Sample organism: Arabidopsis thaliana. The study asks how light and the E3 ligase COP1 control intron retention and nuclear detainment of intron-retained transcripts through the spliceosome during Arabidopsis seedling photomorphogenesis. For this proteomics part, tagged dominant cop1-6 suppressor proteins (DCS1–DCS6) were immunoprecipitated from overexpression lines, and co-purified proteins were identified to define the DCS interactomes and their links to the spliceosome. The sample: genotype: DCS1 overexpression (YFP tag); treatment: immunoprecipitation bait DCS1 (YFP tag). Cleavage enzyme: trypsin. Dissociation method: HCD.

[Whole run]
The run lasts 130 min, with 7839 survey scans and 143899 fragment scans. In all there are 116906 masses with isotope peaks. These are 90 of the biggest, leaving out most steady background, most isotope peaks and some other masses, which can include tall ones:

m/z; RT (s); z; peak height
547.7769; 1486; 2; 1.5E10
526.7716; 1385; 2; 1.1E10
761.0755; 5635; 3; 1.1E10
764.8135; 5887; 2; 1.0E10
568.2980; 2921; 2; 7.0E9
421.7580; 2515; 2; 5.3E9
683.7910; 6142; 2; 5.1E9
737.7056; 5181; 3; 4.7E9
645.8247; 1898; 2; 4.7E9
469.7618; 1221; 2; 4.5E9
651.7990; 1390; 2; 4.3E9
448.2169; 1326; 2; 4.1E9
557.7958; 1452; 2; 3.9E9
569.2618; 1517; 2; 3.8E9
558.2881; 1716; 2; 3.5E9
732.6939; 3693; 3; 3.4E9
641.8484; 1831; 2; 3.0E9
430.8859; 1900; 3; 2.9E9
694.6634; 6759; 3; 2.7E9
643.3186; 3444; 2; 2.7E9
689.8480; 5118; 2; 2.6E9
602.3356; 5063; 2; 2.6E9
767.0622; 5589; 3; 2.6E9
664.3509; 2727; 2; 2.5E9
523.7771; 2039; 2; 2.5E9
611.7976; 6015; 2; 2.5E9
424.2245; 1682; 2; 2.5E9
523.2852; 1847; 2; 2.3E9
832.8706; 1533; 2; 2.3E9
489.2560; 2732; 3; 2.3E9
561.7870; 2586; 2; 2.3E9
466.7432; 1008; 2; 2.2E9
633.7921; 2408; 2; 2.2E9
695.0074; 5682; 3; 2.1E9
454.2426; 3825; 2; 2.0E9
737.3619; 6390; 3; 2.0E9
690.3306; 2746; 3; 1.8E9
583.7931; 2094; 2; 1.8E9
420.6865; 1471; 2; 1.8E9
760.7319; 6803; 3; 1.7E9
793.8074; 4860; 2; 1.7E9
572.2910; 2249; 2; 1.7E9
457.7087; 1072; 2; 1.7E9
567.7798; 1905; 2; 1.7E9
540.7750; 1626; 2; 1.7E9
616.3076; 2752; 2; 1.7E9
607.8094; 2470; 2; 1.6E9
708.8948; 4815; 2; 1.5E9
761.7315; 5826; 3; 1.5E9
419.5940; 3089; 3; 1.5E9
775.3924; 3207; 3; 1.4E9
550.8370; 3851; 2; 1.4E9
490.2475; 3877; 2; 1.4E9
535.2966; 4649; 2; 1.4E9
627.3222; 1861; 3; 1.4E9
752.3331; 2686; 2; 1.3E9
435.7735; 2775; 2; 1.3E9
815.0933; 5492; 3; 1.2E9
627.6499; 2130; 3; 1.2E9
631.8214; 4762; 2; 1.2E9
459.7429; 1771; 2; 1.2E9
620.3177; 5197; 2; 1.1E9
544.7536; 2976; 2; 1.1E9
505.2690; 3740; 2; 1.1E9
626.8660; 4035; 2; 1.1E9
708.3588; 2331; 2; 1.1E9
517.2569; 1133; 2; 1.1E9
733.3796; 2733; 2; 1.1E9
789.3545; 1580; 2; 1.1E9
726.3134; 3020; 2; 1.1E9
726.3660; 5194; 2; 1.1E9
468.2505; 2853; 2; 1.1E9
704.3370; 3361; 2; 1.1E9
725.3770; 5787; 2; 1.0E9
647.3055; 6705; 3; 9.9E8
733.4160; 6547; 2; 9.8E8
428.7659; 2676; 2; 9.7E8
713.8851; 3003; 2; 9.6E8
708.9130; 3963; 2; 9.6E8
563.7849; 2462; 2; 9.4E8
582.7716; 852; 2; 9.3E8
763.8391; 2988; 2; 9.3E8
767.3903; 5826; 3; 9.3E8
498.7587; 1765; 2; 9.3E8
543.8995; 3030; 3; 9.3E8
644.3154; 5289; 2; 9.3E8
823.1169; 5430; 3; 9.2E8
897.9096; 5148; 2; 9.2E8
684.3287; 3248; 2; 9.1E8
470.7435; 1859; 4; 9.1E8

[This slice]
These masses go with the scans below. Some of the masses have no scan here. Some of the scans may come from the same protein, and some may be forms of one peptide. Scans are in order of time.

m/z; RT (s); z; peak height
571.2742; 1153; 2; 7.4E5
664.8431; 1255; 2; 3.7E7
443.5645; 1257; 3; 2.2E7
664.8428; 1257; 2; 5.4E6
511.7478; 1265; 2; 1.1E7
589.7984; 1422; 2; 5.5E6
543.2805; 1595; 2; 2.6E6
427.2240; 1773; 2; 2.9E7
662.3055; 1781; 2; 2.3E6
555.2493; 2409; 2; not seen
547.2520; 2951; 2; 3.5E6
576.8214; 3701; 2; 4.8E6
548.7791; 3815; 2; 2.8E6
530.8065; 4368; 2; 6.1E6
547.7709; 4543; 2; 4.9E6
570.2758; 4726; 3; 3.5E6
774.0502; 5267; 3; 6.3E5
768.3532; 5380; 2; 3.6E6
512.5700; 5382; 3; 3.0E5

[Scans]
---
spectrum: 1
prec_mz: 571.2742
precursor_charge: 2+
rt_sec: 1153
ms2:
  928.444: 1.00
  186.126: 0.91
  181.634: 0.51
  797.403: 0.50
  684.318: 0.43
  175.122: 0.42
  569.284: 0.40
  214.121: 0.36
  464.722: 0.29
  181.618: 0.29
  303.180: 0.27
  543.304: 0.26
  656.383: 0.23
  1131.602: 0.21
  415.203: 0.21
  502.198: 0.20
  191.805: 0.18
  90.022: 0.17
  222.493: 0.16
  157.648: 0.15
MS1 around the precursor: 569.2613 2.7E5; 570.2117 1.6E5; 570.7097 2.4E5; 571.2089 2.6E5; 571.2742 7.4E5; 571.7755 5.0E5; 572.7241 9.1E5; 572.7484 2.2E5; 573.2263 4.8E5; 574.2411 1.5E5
Fragment assignments:
928.444,y7
186.126,a2
797.403,y6
684.318,y5
175.122,y1
569.284,y4
214.121,b2
464.722,y7^2
303.180,y2
415.203,y3-NH3
Putative IDs:
1) NVMIDHEQR, probability 99%

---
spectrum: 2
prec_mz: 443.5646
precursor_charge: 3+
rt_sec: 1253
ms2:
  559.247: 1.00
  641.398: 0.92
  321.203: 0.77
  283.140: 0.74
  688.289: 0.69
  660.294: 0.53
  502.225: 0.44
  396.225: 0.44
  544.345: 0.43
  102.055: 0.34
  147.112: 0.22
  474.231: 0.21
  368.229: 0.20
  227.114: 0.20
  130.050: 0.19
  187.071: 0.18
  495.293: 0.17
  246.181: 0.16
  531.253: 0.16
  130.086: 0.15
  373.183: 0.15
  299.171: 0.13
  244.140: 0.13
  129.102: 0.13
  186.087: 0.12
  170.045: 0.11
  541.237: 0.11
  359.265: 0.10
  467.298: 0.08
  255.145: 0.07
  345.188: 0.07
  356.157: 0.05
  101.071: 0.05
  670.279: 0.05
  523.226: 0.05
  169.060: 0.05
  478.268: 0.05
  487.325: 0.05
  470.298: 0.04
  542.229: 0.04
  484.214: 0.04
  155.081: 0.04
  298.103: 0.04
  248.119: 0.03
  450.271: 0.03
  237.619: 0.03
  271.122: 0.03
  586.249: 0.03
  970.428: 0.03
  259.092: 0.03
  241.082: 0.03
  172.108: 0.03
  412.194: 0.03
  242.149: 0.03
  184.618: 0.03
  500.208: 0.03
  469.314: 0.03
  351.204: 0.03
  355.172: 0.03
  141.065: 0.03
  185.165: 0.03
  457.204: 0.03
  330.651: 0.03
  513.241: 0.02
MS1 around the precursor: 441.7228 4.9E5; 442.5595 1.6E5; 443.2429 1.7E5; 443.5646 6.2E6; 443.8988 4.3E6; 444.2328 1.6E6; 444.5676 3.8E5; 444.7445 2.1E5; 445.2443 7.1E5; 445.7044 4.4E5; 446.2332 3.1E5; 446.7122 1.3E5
Fragment assignments:
559.247,b5
641.398,y6
321.203,y6^2
283.140,PGQ internal
688.289,b6
660.294,a6
502.225,b4
396.225,PGQI internal
544.345,y5
102.055,immonium E
147.112,y1
474.231,a4
227.114,b2-NH3
187.071,EG internal
495.293,PGQIV internal
246.181,y2
531.253,a5
130.086,y1-NH3
373.183,b3
299.171,GQI internal
244.140,b2
129.102,y1-H2O
186.087,GQ internal
541.237,b5-H2O
359.265,y3
345.188,a3
356.157,b3-NH3
101.071,immonium Q
670.279,b6-H2O
169.060,EG-H2O internal
487.325,y4
470.298,y4-NH3
484.214,b4-H2O
155.081,PG internal
271.122,b5-H2O^2
970.428,b9
259.092,EE internal
241.082,EE-H2O internal
242.149,QI internal
469.314,y4-H2O
355.172,b3-H2O
Putative IDs:
1) SREEGEPGQIVK, probability 99%

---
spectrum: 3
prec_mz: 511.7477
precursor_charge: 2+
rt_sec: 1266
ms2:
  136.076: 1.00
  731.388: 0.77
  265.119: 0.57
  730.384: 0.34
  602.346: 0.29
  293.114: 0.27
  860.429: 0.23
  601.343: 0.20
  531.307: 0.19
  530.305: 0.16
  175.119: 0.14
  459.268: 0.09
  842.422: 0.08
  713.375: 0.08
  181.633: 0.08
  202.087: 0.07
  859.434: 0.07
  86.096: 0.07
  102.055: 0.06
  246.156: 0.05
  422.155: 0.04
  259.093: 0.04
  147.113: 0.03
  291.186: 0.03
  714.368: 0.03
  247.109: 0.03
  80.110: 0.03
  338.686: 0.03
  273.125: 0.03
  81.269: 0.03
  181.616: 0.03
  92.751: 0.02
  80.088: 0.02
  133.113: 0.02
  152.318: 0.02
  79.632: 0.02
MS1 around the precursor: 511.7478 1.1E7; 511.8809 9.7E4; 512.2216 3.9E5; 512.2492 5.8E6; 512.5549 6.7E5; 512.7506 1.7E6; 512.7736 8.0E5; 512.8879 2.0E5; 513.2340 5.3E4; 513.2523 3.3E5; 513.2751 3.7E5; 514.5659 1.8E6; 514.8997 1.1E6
Fragment assignments:
136.076,immonium Y
265.119,a2
730.384,y7
293.114,b2
601.343,y6
530.305,y5
175.119,y1
459.268,y4
859.434,y8
102.055,immonium E
246.156,y2
422.155,b3
259.093,EE internal
Putative IDs:
1) YEEAANVAR, probability 99%

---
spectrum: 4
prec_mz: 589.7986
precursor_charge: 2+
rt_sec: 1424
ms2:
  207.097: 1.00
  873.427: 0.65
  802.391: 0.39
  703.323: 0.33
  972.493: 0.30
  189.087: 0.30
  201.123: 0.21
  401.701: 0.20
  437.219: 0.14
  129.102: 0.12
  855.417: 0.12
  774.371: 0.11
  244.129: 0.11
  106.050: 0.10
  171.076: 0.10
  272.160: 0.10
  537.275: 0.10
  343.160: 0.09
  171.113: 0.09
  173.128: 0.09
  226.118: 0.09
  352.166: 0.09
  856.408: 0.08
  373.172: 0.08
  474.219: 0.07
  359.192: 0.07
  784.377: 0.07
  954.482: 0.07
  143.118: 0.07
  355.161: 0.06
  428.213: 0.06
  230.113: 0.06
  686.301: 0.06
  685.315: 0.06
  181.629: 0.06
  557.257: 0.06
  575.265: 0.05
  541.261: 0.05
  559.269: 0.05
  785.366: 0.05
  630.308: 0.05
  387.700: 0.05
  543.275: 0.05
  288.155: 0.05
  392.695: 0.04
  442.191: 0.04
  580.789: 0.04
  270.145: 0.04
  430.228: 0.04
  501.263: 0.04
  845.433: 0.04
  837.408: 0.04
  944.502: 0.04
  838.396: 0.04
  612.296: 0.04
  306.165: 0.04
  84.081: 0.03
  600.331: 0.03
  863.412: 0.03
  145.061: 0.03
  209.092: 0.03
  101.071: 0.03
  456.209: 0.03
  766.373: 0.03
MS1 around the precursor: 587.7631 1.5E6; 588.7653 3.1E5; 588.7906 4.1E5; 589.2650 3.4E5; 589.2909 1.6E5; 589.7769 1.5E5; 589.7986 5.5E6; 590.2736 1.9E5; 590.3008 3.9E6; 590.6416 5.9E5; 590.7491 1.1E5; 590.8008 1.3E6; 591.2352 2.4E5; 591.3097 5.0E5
Fragment assignments:
207.097,y2
873.427,b8
802.391,b7
703.323,b6
972.493,b9
189.087,y2-H2O
201.123,VT internal
401.701,b7^2
437.219,b8^2
855.417,b8-H2O
244.129,b2
106.050,y1
272.160,AVT internal
537.275,b10^2
343.160,b6-H2O^2
171.113,VA internal
173.128,VT-CO internal
226.118,b2-H2O
352.166,b6^2
856.408,b8-NH3
373.172,b3
474.219,b4
359.192,y4-H2O
784.377,b7-H2O
954.482,b9-H2O
143.118,VA-CO internal
355.161,b3-H2O
428.213,b8-H2O^2
230.113,TQ internal
686.301,b6-NH3
685.315,b6-H2O
557.257,b5-H2O
575.265,b5
785.366,b7-NH3
288.155,y3-H2O
392.695,b7-H2O^2
580.789,p-H2O^2
430.228,TTQV internal
845.433,a8
944.502,a9
306.165,y3
84.081,immonium K-NH3
101.071,immonium Q
456.209,b4-H2O
Putative IDs:
1) DKETTQVAVTS, probability 99%

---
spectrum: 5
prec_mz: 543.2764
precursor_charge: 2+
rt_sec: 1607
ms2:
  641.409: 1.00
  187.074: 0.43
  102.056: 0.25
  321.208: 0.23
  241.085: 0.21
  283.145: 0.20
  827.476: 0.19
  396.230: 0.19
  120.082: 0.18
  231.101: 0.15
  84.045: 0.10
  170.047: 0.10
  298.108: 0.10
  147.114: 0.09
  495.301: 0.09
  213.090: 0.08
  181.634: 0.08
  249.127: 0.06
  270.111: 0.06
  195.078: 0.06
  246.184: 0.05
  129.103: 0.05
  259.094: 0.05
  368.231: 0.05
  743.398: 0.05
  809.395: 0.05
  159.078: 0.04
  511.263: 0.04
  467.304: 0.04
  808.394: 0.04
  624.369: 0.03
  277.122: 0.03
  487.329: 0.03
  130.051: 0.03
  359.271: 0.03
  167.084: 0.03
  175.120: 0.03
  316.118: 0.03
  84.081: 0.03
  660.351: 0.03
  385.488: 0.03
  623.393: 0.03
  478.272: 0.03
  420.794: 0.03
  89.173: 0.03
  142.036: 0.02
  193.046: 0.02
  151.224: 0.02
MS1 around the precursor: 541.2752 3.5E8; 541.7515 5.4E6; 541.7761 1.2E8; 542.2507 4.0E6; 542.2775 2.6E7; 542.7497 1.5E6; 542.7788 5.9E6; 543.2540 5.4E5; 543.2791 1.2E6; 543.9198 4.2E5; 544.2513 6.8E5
Against scan 2, this peptide measures about 243.13 Da lighter. The peaks in common include scan 2's y1, y2, y3, y4, y6 and y6^2. Shifted by that mass: scan 2's b4 to 259.094 (b2 here), b5 to 316.118 (b3 here).
Fragment assignments:
641.409,y6
187.074,EG internal
102.056,a1
321.208,y6^2
241.085,b2-H2O
283.145,PGQ internal
827.476,y8
396.230,PGQI internal
231.101,a2
84.045,immonium E-H2O
298.108,b3-H2O
147.114,y1
495.301,PGQIV internal
246.184,y2
129.103,y1-H2O
259.094,b2
159.078,EG-CO internal
624.369,y6-NH3
487.329,y4
359.271,y3
316.118,b3
84.081,immonium K-NH3
Putative IDs:
1) EEGEPGQIVK, probability 99%

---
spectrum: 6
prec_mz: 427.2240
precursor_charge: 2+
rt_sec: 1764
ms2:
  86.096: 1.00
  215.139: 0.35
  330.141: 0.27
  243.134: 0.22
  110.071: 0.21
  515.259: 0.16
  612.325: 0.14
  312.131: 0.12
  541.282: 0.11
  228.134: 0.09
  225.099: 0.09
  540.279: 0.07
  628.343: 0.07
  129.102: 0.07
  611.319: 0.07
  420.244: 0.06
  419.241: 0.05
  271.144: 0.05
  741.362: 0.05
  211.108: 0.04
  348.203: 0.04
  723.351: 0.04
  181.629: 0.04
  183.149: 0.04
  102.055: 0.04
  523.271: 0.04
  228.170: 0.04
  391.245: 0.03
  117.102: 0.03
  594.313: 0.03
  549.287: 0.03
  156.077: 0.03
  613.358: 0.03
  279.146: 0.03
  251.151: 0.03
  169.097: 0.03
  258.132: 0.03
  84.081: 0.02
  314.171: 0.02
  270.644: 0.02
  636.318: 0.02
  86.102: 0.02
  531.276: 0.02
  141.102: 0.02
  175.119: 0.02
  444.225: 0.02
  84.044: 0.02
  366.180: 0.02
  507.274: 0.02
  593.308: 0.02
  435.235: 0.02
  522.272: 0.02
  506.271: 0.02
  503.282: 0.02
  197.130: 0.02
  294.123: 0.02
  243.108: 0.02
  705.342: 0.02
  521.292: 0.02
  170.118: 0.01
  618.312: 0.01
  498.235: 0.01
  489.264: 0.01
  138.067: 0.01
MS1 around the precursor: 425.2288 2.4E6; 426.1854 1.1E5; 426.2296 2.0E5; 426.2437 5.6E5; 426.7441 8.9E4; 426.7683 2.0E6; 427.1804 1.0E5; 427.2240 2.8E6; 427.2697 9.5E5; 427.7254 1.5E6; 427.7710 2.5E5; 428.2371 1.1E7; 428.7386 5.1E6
Fragment assignments: -
Putative IDs: no reliable match

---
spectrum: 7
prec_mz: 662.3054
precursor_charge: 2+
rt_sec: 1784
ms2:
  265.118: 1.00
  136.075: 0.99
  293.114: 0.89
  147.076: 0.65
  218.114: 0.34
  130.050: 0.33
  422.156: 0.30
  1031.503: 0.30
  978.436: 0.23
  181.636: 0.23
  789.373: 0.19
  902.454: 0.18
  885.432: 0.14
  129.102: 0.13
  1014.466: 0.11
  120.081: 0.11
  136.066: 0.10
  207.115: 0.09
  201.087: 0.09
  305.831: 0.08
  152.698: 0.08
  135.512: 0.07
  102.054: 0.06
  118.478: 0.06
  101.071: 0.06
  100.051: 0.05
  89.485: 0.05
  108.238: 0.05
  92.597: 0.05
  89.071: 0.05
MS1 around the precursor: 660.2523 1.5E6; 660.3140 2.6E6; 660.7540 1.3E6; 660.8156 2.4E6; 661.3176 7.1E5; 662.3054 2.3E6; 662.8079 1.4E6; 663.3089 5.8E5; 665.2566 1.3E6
Fragment assignments:
265.118,a2
136.075,immonium Y
293.114,b2
147.076,y1
218.114,y2
130.050,y1-NH3
422.156,b3
1031.503,y9
978.436,b8
789.373,y7
902.454,y8
885.432,y8-NH3
1014.466,y9-NH3
201.087,y2-NH3
102.054,immonium E
101.071,immonium Q
Putative IDs:
1) YEELDKEAQAQ, probability 99%

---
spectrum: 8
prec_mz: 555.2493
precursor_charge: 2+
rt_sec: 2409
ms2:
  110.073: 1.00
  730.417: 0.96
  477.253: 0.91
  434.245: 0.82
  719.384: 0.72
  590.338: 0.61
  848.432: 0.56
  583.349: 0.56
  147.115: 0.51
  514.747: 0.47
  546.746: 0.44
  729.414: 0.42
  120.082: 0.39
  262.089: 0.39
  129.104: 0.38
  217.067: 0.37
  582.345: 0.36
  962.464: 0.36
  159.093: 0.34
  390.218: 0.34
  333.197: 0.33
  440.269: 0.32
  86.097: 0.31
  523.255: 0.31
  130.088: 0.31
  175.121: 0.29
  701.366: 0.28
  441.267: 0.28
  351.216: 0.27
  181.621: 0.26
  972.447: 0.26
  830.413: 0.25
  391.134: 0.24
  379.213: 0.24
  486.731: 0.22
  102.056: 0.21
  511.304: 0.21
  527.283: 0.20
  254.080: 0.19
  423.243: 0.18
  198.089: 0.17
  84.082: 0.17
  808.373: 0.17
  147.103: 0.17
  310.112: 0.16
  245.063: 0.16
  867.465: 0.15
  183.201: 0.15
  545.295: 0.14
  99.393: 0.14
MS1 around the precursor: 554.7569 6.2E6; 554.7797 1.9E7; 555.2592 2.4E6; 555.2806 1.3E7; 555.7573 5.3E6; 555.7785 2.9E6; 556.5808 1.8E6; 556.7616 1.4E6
Fragment assignments:
477.253,y4
719.384,y6
590.338,y5
848.432,y7
147.115,y1
546.746,p-NH3^2
262.089,b2
129.104,y1-H2O
962.464,y8
159.093,immonium W
390.218,y3
333.197,y2
86.097,immonium L/I
130.088,y1-NH3
701.366,y6-H2O
830.413,y7-H2O
391.134,b3
102.056,immonium E
198.089,b2-CH4SO
84.082,immonium K-NH3
245.063,b2-NH3
Putative IDs:
1) M(ox)NEELSGWK, probability 99%

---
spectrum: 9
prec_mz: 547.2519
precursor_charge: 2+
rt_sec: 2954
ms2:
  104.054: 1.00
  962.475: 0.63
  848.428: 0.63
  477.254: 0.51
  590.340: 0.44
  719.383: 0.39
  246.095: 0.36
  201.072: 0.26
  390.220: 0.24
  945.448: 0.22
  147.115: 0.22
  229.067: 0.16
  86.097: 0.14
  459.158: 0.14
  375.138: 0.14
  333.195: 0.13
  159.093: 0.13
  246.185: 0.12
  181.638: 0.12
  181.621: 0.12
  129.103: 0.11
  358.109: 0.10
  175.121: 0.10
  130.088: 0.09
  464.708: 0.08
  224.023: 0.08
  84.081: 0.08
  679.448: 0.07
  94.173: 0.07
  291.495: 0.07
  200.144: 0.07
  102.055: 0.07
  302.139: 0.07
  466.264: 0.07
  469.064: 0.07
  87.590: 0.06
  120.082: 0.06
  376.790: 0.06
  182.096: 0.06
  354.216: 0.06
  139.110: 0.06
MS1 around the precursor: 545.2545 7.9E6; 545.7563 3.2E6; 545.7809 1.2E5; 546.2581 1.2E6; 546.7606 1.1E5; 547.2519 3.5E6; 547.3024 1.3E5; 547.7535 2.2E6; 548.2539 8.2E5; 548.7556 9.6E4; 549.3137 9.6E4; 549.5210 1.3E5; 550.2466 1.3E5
Compared with scan 8, the neutral mass is about 15.99 Da lighter. Shared peaks include that scan's y1, y2, y3, y4, y5, y6, y7 and y8. Shifted by that mass: scan 8's b2 to 246.095, b3 to 375.138.
Fragment assignments:
104.054,immonium M
962.475,y8
848.428,y7
477.254,y4
590.340,y5
719.383,y6
246.095,b2
390.220,y3
945.448,y8-NH3
147.115,y1
229.067,b2-NH3
86.097,immonium L/I
375.138,b3
333.195,y2
159.093,immonium W
129.103,y1-H2O
358.109,b3-NH3
130.088,y1-NH3
84.081,immonium K-NH3
102.055,immonium E
Putative IDs:
1) MNEELSGWK, probability 99%

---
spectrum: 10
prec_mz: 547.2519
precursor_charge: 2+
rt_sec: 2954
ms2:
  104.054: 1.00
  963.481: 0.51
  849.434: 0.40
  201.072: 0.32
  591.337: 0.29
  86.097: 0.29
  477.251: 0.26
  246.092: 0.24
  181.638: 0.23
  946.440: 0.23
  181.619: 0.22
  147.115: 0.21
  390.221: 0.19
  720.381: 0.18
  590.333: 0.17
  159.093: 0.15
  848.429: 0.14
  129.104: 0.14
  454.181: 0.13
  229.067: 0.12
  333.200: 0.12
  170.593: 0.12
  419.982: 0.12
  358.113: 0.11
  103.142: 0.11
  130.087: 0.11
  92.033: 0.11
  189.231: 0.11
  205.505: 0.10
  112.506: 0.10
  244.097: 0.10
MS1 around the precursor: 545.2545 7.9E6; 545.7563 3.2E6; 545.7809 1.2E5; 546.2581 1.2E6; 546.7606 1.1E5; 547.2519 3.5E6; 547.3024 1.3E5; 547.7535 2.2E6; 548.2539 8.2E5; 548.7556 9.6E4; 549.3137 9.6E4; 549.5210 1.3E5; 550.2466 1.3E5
The same precursor as scan 9 and at about the same time. Recurring here: that scan's b2, y1, y2, y3, y4, y5 and y7.
Fragment assignments:
104.054,immonium M
86.097,immonium L/I
477.251,y4
246.092,b2
147.115,y1
390.221,y3
590.333,y5
159.093,immonium W
848.429,y7
129.104,y1-H2O
229.067,b2-NH3
333.200,y2
358.113,b3-NH3
130.087,y1-NH3
244.097,NE internal
Putative IDs:
1) MNEELSGWK, probability 99%

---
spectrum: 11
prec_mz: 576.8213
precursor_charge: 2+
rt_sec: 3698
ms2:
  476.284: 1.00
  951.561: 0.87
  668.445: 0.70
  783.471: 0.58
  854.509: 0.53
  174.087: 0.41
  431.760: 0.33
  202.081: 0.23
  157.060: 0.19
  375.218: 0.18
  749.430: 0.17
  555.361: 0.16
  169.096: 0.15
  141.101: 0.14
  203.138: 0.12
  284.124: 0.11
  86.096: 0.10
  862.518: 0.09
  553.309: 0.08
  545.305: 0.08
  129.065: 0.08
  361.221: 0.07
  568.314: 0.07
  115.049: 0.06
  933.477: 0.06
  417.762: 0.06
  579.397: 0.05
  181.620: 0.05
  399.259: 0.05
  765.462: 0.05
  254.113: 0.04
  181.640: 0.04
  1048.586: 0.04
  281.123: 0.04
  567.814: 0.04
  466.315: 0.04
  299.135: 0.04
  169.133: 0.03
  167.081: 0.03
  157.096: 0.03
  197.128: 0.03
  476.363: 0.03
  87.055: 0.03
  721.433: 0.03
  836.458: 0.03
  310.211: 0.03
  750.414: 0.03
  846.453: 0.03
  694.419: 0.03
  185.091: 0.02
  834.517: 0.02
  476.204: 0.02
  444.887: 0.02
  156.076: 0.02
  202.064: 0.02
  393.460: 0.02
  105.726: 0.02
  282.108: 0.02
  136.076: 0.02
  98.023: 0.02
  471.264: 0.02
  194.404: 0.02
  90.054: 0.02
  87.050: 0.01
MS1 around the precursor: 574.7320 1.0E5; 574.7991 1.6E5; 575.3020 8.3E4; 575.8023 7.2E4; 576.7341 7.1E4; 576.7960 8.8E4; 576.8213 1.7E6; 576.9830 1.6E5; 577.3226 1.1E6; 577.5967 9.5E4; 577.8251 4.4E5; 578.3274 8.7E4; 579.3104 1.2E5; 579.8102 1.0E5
Fragment assignments:
476.284,y9^2
951.561,y9
668.445,y6
783.471,y7
854.509,y8
174.087,a2
202.081,b2
555.361,y5
169.096,PA internal
141.101,PA-CO internal
203.138,y2
284.124,PAD internal
86.096,immonium L/I
553.309,PADIR internal
568.314,p-NH3^2
933.477,b9-NH3
399.259,y4
765.462,y7-H2O
281.123,b3-H2O
567.814,p-H2O^2
466.315,IRPV internal
299.135,b3
169.133,PV-CO internal
167.081,SP-H2O internal
157.096,SP-CO internal
197.128,PV internal
87.055,a1
310.211,PVL internal
185.091,SP internal
282.108,b3-NH3
90.054,y1
Putative IDs:
1) NSPADIRPVLA, probability 99%

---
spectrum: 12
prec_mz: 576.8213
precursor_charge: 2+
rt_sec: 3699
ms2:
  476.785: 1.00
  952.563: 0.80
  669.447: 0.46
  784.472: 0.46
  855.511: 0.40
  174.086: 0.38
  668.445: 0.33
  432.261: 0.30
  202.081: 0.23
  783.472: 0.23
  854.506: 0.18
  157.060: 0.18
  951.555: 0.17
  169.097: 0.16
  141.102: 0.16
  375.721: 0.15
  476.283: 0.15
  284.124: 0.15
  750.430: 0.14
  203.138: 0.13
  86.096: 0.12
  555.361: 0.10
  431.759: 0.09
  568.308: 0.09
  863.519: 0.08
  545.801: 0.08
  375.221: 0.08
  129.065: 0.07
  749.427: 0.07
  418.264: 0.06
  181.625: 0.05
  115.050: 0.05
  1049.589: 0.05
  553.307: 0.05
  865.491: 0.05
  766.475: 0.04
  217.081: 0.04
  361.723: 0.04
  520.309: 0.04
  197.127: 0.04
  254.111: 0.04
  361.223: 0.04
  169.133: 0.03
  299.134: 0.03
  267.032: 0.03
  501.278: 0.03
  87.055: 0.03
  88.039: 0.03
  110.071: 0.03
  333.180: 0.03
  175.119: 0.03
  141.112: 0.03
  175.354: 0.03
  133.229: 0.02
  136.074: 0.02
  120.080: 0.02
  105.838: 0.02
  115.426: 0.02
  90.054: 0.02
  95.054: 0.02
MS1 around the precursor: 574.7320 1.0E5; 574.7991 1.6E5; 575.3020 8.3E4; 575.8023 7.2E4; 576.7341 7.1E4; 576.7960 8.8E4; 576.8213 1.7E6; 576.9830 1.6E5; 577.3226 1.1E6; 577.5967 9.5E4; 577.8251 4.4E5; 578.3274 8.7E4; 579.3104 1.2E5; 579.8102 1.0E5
The same precursor as scan 11 and at about the same time. Recurring here: that scan's y1, y2, y5, y6, y7, y8, y9 and y9^2.
Fragment assignments:
174.086,a2
668.445,y6
202.081,b2
783.472,y7
854.506,y8
951.555,y9
476.283,y9^2
284.124,PAD internal
203.138,y2
86.096,immonium L/I
555.361,y5
568.308,p-NH3^2
553.307,PADIR internal
299.134,b3
87.055,a1
88.039,immonium D
90.054,y1
Putative IDs:
1) NSPADIRPVLA, probability 99%

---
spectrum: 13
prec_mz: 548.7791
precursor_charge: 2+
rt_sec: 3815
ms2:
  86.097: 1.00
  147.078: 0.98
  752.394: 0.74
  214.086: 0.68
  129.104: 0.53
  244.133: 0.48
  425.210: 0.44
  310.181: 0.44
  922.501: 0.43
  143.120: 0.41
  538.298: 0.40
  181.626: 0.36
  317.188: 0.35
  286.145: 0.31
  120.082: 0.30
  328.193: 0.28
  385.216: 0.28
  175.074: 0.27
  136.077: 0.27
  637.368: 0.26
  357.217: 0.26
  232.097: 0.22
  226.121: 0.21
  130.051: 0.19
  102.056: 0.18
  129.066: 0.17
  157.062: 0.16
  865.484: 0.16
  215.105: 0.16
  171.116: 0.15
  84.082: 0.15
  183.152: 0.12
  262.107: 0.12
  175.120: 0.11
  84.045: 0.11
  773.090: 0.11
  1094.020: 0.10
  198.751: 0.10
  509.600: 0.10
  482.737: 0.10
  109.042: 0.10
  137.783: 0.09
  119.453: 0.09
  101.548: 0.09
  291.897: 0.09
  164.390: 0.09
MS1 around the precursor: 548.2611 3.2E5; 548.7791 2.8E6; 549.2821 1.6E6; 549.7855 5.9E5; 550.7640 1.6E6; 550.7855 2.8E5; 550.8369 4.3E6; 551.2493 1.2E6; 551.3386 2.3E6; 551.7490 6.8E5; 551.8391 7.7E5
Fragment assignments:
86.097,immonium L/I
147.078,a2
752.394,y6
214.086,b3-H2O
244.133,DK internal
425.210,y3
310.181,y2
922.501,y8
143.120,GI-CO internal
538.298,y4
286.145,GID internal
328.193,IDV internal
385.216,GIDV internal
175.074,b2
136.077,immonium Y
637.368,y5
357.217,IDK internal
232.097,b3
157.062,b2-H2O
865.484,y7
215.105,DV internal
171.116,GI internal
84.082,immonium K-NH3
Putative IDs:
1) SSGIDVIDKY, probability 99%

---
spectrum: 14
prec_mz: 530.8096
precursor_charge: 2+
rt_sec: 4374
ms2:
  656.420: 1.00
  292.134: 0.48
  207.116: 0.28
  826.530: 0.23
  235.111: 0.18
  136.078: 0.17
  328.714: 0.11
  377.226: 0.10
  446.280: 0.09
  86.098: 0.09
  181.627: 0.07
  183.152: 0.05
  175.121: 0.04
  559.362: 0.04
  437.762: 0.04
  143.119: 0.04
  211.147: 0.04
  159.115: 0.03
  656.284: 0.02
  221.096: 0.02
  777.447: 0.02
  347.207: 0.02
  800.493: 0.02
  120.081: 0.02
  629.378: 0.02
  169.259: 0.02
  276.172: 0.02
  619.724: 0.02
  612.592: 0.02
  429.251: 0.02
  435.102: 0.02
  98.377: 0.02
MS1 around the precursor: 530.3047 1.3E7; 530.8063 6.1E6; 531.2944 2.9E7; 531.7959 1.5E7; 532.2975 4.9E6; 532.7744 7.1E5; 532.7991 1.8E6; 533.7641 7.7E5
Fragment assignments:
656.420,y6
292.134,b3
207.116,a2
826.530,y8
235.111,b2
136.078,immonium Y
328.714,y6^2
446.280,y4
86.098,immonium L/I
183.152,LP-CO internal
175.121,y1
559.362,y5
211.147,LP internal
221.096,YG internal
347.207,y3
276.172,y2
429.251,y4-NH3
Putative IDs:
1) AYGLPIVATR, probability 99%

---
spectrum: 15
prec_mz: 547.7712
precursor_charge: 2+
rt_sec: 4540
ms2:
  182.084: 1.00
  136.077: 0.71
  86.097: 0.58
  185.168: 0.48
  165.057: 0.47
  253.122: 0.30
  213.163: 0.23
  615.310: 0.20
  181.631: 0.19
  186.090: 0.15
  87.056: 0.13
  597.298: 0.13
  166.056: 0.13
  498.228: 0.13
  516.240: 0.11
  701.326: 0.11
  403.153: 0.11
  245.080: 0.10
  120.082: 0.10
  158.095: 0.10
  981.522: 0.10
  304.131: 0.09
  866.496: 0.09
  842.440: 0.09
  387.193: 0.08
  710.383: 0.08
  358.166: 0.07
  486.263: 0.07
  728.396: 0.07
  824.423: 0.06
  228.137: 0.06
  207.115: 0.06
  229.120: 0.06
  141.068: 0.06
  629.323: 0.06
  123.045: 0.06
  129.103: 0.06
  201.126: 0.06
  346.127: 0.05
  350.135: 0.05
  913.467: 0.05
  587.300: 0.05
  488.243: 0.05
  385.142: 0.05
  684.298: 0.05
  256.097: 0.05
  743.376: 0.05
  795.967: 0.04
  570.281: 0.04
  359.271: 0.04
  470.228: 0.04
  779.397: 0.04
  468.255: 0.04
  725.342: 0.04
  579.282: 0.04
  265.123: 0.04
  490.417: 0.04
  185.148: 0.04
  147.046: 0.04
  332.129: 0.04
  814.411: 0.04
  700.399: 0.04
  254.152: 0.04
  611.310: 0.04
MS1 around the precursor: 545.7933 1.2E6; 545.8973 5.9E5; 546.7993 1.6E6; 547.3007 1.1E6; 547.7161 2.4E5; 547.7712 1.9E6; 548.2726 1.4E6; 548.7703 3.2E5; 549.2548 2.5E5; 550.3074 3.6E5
Fragment assignments:
182.084,y1
136.077,immonium Y
86.097,immonium L/I
185.168,a2
253.122,y2
213.163,b2
615.310,b6
186.090,NA internal
87.056,immonium N
597.298,b6-H2O
403.153,GTDE internal
245.080,DE internal
158.095,NA-CO internal
842.440,b8
387.193,LGTD internal
710.383,b7-H2O
358.166,DEL internal
486.263,b5
728.396,b7
824.423,b8-H2O
228.137,LN internal
346.127,TDE internal
913.467,b9
468.255,b5-H2O
700.399,a7
Putative IDs:
1) VLGTDELNAY, probability 99%

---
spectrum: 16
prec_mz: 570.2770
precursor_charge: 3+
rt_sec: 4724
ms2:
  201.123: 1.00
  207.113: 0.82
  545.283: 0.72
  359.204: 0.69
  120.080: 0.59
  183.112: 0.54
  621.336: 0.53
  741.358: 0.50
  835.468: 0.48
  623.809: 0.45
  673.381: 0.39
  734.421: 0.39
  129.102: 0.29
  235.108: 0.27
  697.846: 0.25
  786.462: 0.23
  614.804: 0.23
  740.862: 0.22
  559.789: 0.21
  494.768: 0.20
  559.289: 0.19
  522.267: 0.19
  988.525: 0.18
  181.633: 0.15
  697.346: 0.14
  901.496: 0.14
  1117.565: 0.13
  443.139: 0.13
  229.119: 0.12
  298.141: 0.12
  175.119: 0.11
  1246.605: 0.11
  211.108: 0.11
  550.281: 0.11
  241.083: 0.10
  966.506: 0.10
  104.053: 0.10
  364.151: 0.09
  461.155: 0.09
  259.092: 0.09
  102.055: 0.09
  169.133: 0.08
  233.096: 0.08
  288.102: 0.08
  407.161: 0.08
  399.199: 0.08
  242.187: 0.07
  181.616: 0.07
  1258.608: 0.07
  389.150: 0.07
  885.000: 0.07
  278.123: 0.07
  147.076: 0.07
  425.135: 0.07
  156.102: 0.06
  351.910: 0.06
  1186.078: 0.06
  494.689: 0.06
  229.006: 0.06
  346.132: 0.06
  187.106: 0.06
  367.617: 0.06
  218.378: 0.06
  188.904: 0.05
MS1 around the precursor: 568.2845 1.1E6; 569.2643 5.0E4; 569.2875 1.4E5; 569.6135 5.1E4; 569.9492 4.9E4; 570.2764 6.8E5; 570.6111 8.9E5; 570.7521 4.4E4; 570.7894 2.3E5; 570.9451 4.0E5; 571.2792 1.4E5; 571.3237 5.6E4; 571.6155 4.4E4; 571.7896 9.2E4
Fragment assignments:
201.123,a2
207.113,SF-CO internal
545.283,y4
359.204,y3
120.080,immonium F
623.809,y10^2
673.381,y5
235.108,SF internal
786.462,y6
614.804,y10-H2O^2
740.862,y12^2
559.789,y9^2 13C
494.768,y8^2
559.289,y9^2
988.525,y8
697.346,y11^2
901.496,y7
1117.565,y9
229.119,b2
298.141,b3-H2O
175.119,y1
1246.605,y10
211.108,b2-H2O
550.281,y9-H2O^2
241.083,EE-H2O internal
364.151,SFE internal
461.155,EESD internal
259.092,EE internal
102.055,a1
242.187,IK internal
Putative IDs:
1) EVSFEESDIKWPSR, probability 99%

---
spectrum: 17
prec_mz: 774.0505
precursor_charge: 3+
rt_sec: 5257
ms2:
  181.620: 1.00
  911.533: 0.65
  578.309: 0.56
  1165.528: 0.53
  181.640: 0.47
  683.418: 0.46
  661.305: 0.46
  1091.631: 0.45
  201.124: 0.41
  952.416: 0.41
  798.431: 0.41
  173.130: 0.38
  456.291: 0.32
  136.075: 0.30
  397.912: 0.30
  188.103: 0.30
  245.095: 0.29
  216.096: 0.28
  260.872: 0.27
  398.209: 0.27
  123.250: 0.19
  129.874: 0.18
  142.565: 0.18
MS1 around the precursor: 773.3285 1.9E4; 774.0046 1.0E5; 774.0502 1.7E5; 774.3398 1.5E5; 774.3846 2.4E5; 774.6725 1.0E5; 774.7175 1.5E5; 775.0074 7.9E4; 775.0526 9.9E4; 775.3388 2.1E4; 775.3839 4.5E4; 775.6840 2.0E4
Fragment assignments:
911.533,y8
578.309,y10^2
1165.528,b9
683.418,y6
661.305,b5
952.416,b7
798.431,y7
456.291,y4
136.075,immonium Y
245.095,PM(ox) internal
Putative IDs:
1) RIDEM(ox)YQVNPM(ox)LDNLPAIR, probability 90%

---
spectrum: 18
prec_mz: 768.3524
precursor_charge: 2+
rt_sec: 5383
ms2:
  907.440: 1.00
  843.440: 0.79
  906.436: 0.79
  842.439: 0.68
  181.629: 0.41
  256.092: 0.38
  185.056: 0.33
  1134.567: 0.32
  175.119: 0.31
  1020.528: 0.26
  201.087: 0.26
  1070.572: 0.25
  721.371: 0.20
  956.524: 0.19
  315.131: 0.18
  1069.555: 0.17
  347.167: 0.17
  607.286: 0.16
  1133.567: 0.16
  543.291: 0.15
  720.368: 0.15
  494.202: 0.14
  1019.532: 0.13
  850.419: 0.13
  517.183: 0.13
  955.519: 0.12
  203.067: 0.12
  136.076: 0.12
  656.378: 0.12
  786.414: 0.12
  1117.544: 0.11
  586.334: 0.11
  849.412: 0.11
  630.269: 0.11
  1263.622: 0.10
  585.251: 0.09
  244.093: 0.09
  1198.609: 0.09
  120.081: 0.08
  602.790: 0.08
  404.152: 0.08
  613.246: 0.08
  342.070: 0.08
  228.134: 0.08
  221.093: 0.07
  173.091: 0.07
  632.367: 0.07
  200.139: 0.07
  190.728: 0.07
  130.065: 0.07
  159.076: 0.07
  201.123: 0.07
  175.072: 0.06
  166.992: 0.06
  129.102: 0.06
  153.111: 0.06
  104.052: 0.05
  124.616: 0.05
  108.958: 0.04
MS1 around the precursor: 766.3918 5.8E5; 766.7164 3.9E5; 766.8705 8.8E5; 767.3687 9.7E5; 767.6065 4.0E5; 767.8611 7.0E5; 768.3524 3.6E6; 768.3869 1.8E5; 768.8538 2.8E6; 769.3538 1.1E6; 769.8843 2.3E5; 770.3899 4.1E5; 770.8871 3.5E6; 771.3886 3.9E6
Fragment assignments:
906.436,y8
842.439,y8-CH4SO
256.092,b3-H2O
185.056,b2-H2O
175.119,y1
315.131,AEN internal
1069.555,y10-CH4SO
347.167,y3
607.286,y5
1133.567,y10
543.291,y5-CH4SO
720.368,y6
494.202,y4
1019.532,y9
517.183,b5
955.519,y9-CH4SO
203.067,b2
849.412,y7
630.269,b6
1198.609,y11-CH4SO
613.246,b6-NH3
175.072,a2
104.052,immonium M
Putative IDs:
1) DSAENLGELLM(ox)GDR, probability 99%

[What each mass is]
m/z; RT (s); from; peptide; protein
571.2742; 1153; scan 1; NVMIDHEQR; CKA4
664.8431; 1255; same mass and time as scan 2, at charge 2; SREEGEPGQIVK; RPL24
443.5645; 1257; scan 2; SREEGEPGQIVK; RPL24
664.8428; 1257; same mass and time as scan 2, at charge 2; SREEGEPGQIVK; RPL24
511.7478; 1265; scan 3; YEEAANVAR; TMN11
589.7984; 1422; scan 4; DKETTQVAVTS; RPL24
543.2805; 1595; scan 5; EEGEPGQIVK; RPL24
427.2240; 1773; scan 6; unknown; -
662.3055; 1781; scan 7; YEELDKEAQAQ; TMN11 (or a close relative)
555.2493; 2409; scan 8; M(ox)NEELSGWK; TMN11 (or a close relative)
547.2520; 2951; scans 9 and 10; MNEELSGWK; TMN11 (or a close relative)
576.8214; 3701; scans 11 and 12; NSPADIRPVLA; TIM50
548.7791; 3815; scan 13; SSGIDVIDKY; TIM50
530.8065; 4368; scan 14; AYGLPIVATR; SPS4
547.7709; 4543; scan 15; VLGTDELNAY; CKA4 (or a close relative)
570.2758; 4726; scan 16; EVSFEESDIKWPSR; TMN11
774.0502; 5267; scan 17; RIDEM(ox)YQVNPM(ox)LDNLPAIR; TMN11
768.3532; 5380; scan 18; DSAENLGELLM(ox)GDR; TMN11
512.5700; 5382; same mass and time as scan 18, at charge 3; DSAENLGELLM(ox)GDR; TMN11

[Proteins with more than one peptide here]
- Scans 1 and 15: 2 peptides of Casein kinase II subunit alpha-4, chloroplastic (CKA4, O64816). These scans cover residues 254-262 and 341-350 of its 432 residues. 1 of the peptides could also come from a close relative.
- Scans 2, 4 and 5: 3 peptides of Large ribosomal subunit protein uL24c (RPL24, P92959). These scans cover residues 117-128 and 186-196 of its 198 residues.
- Scans 3, 7, 8, 9, 10, 16, 17 and 18: 6 peptides of Transmembrane 9 superfamily member 11 (TMN11, Q9FYQ8). These scans cover residues 72-85, 121-139, 178-186, 264-277 and 323-342 of its 658 residues. 2 of the peptides could also come from a close relative.
- Scans 11, 12 and 13: 2 peptides of Mitochondrial import inner membrane translocase subunit TIM50 (TIM50, Q8VYE2). These scans cover residues 129-138 and 332-342 of its 376 residues.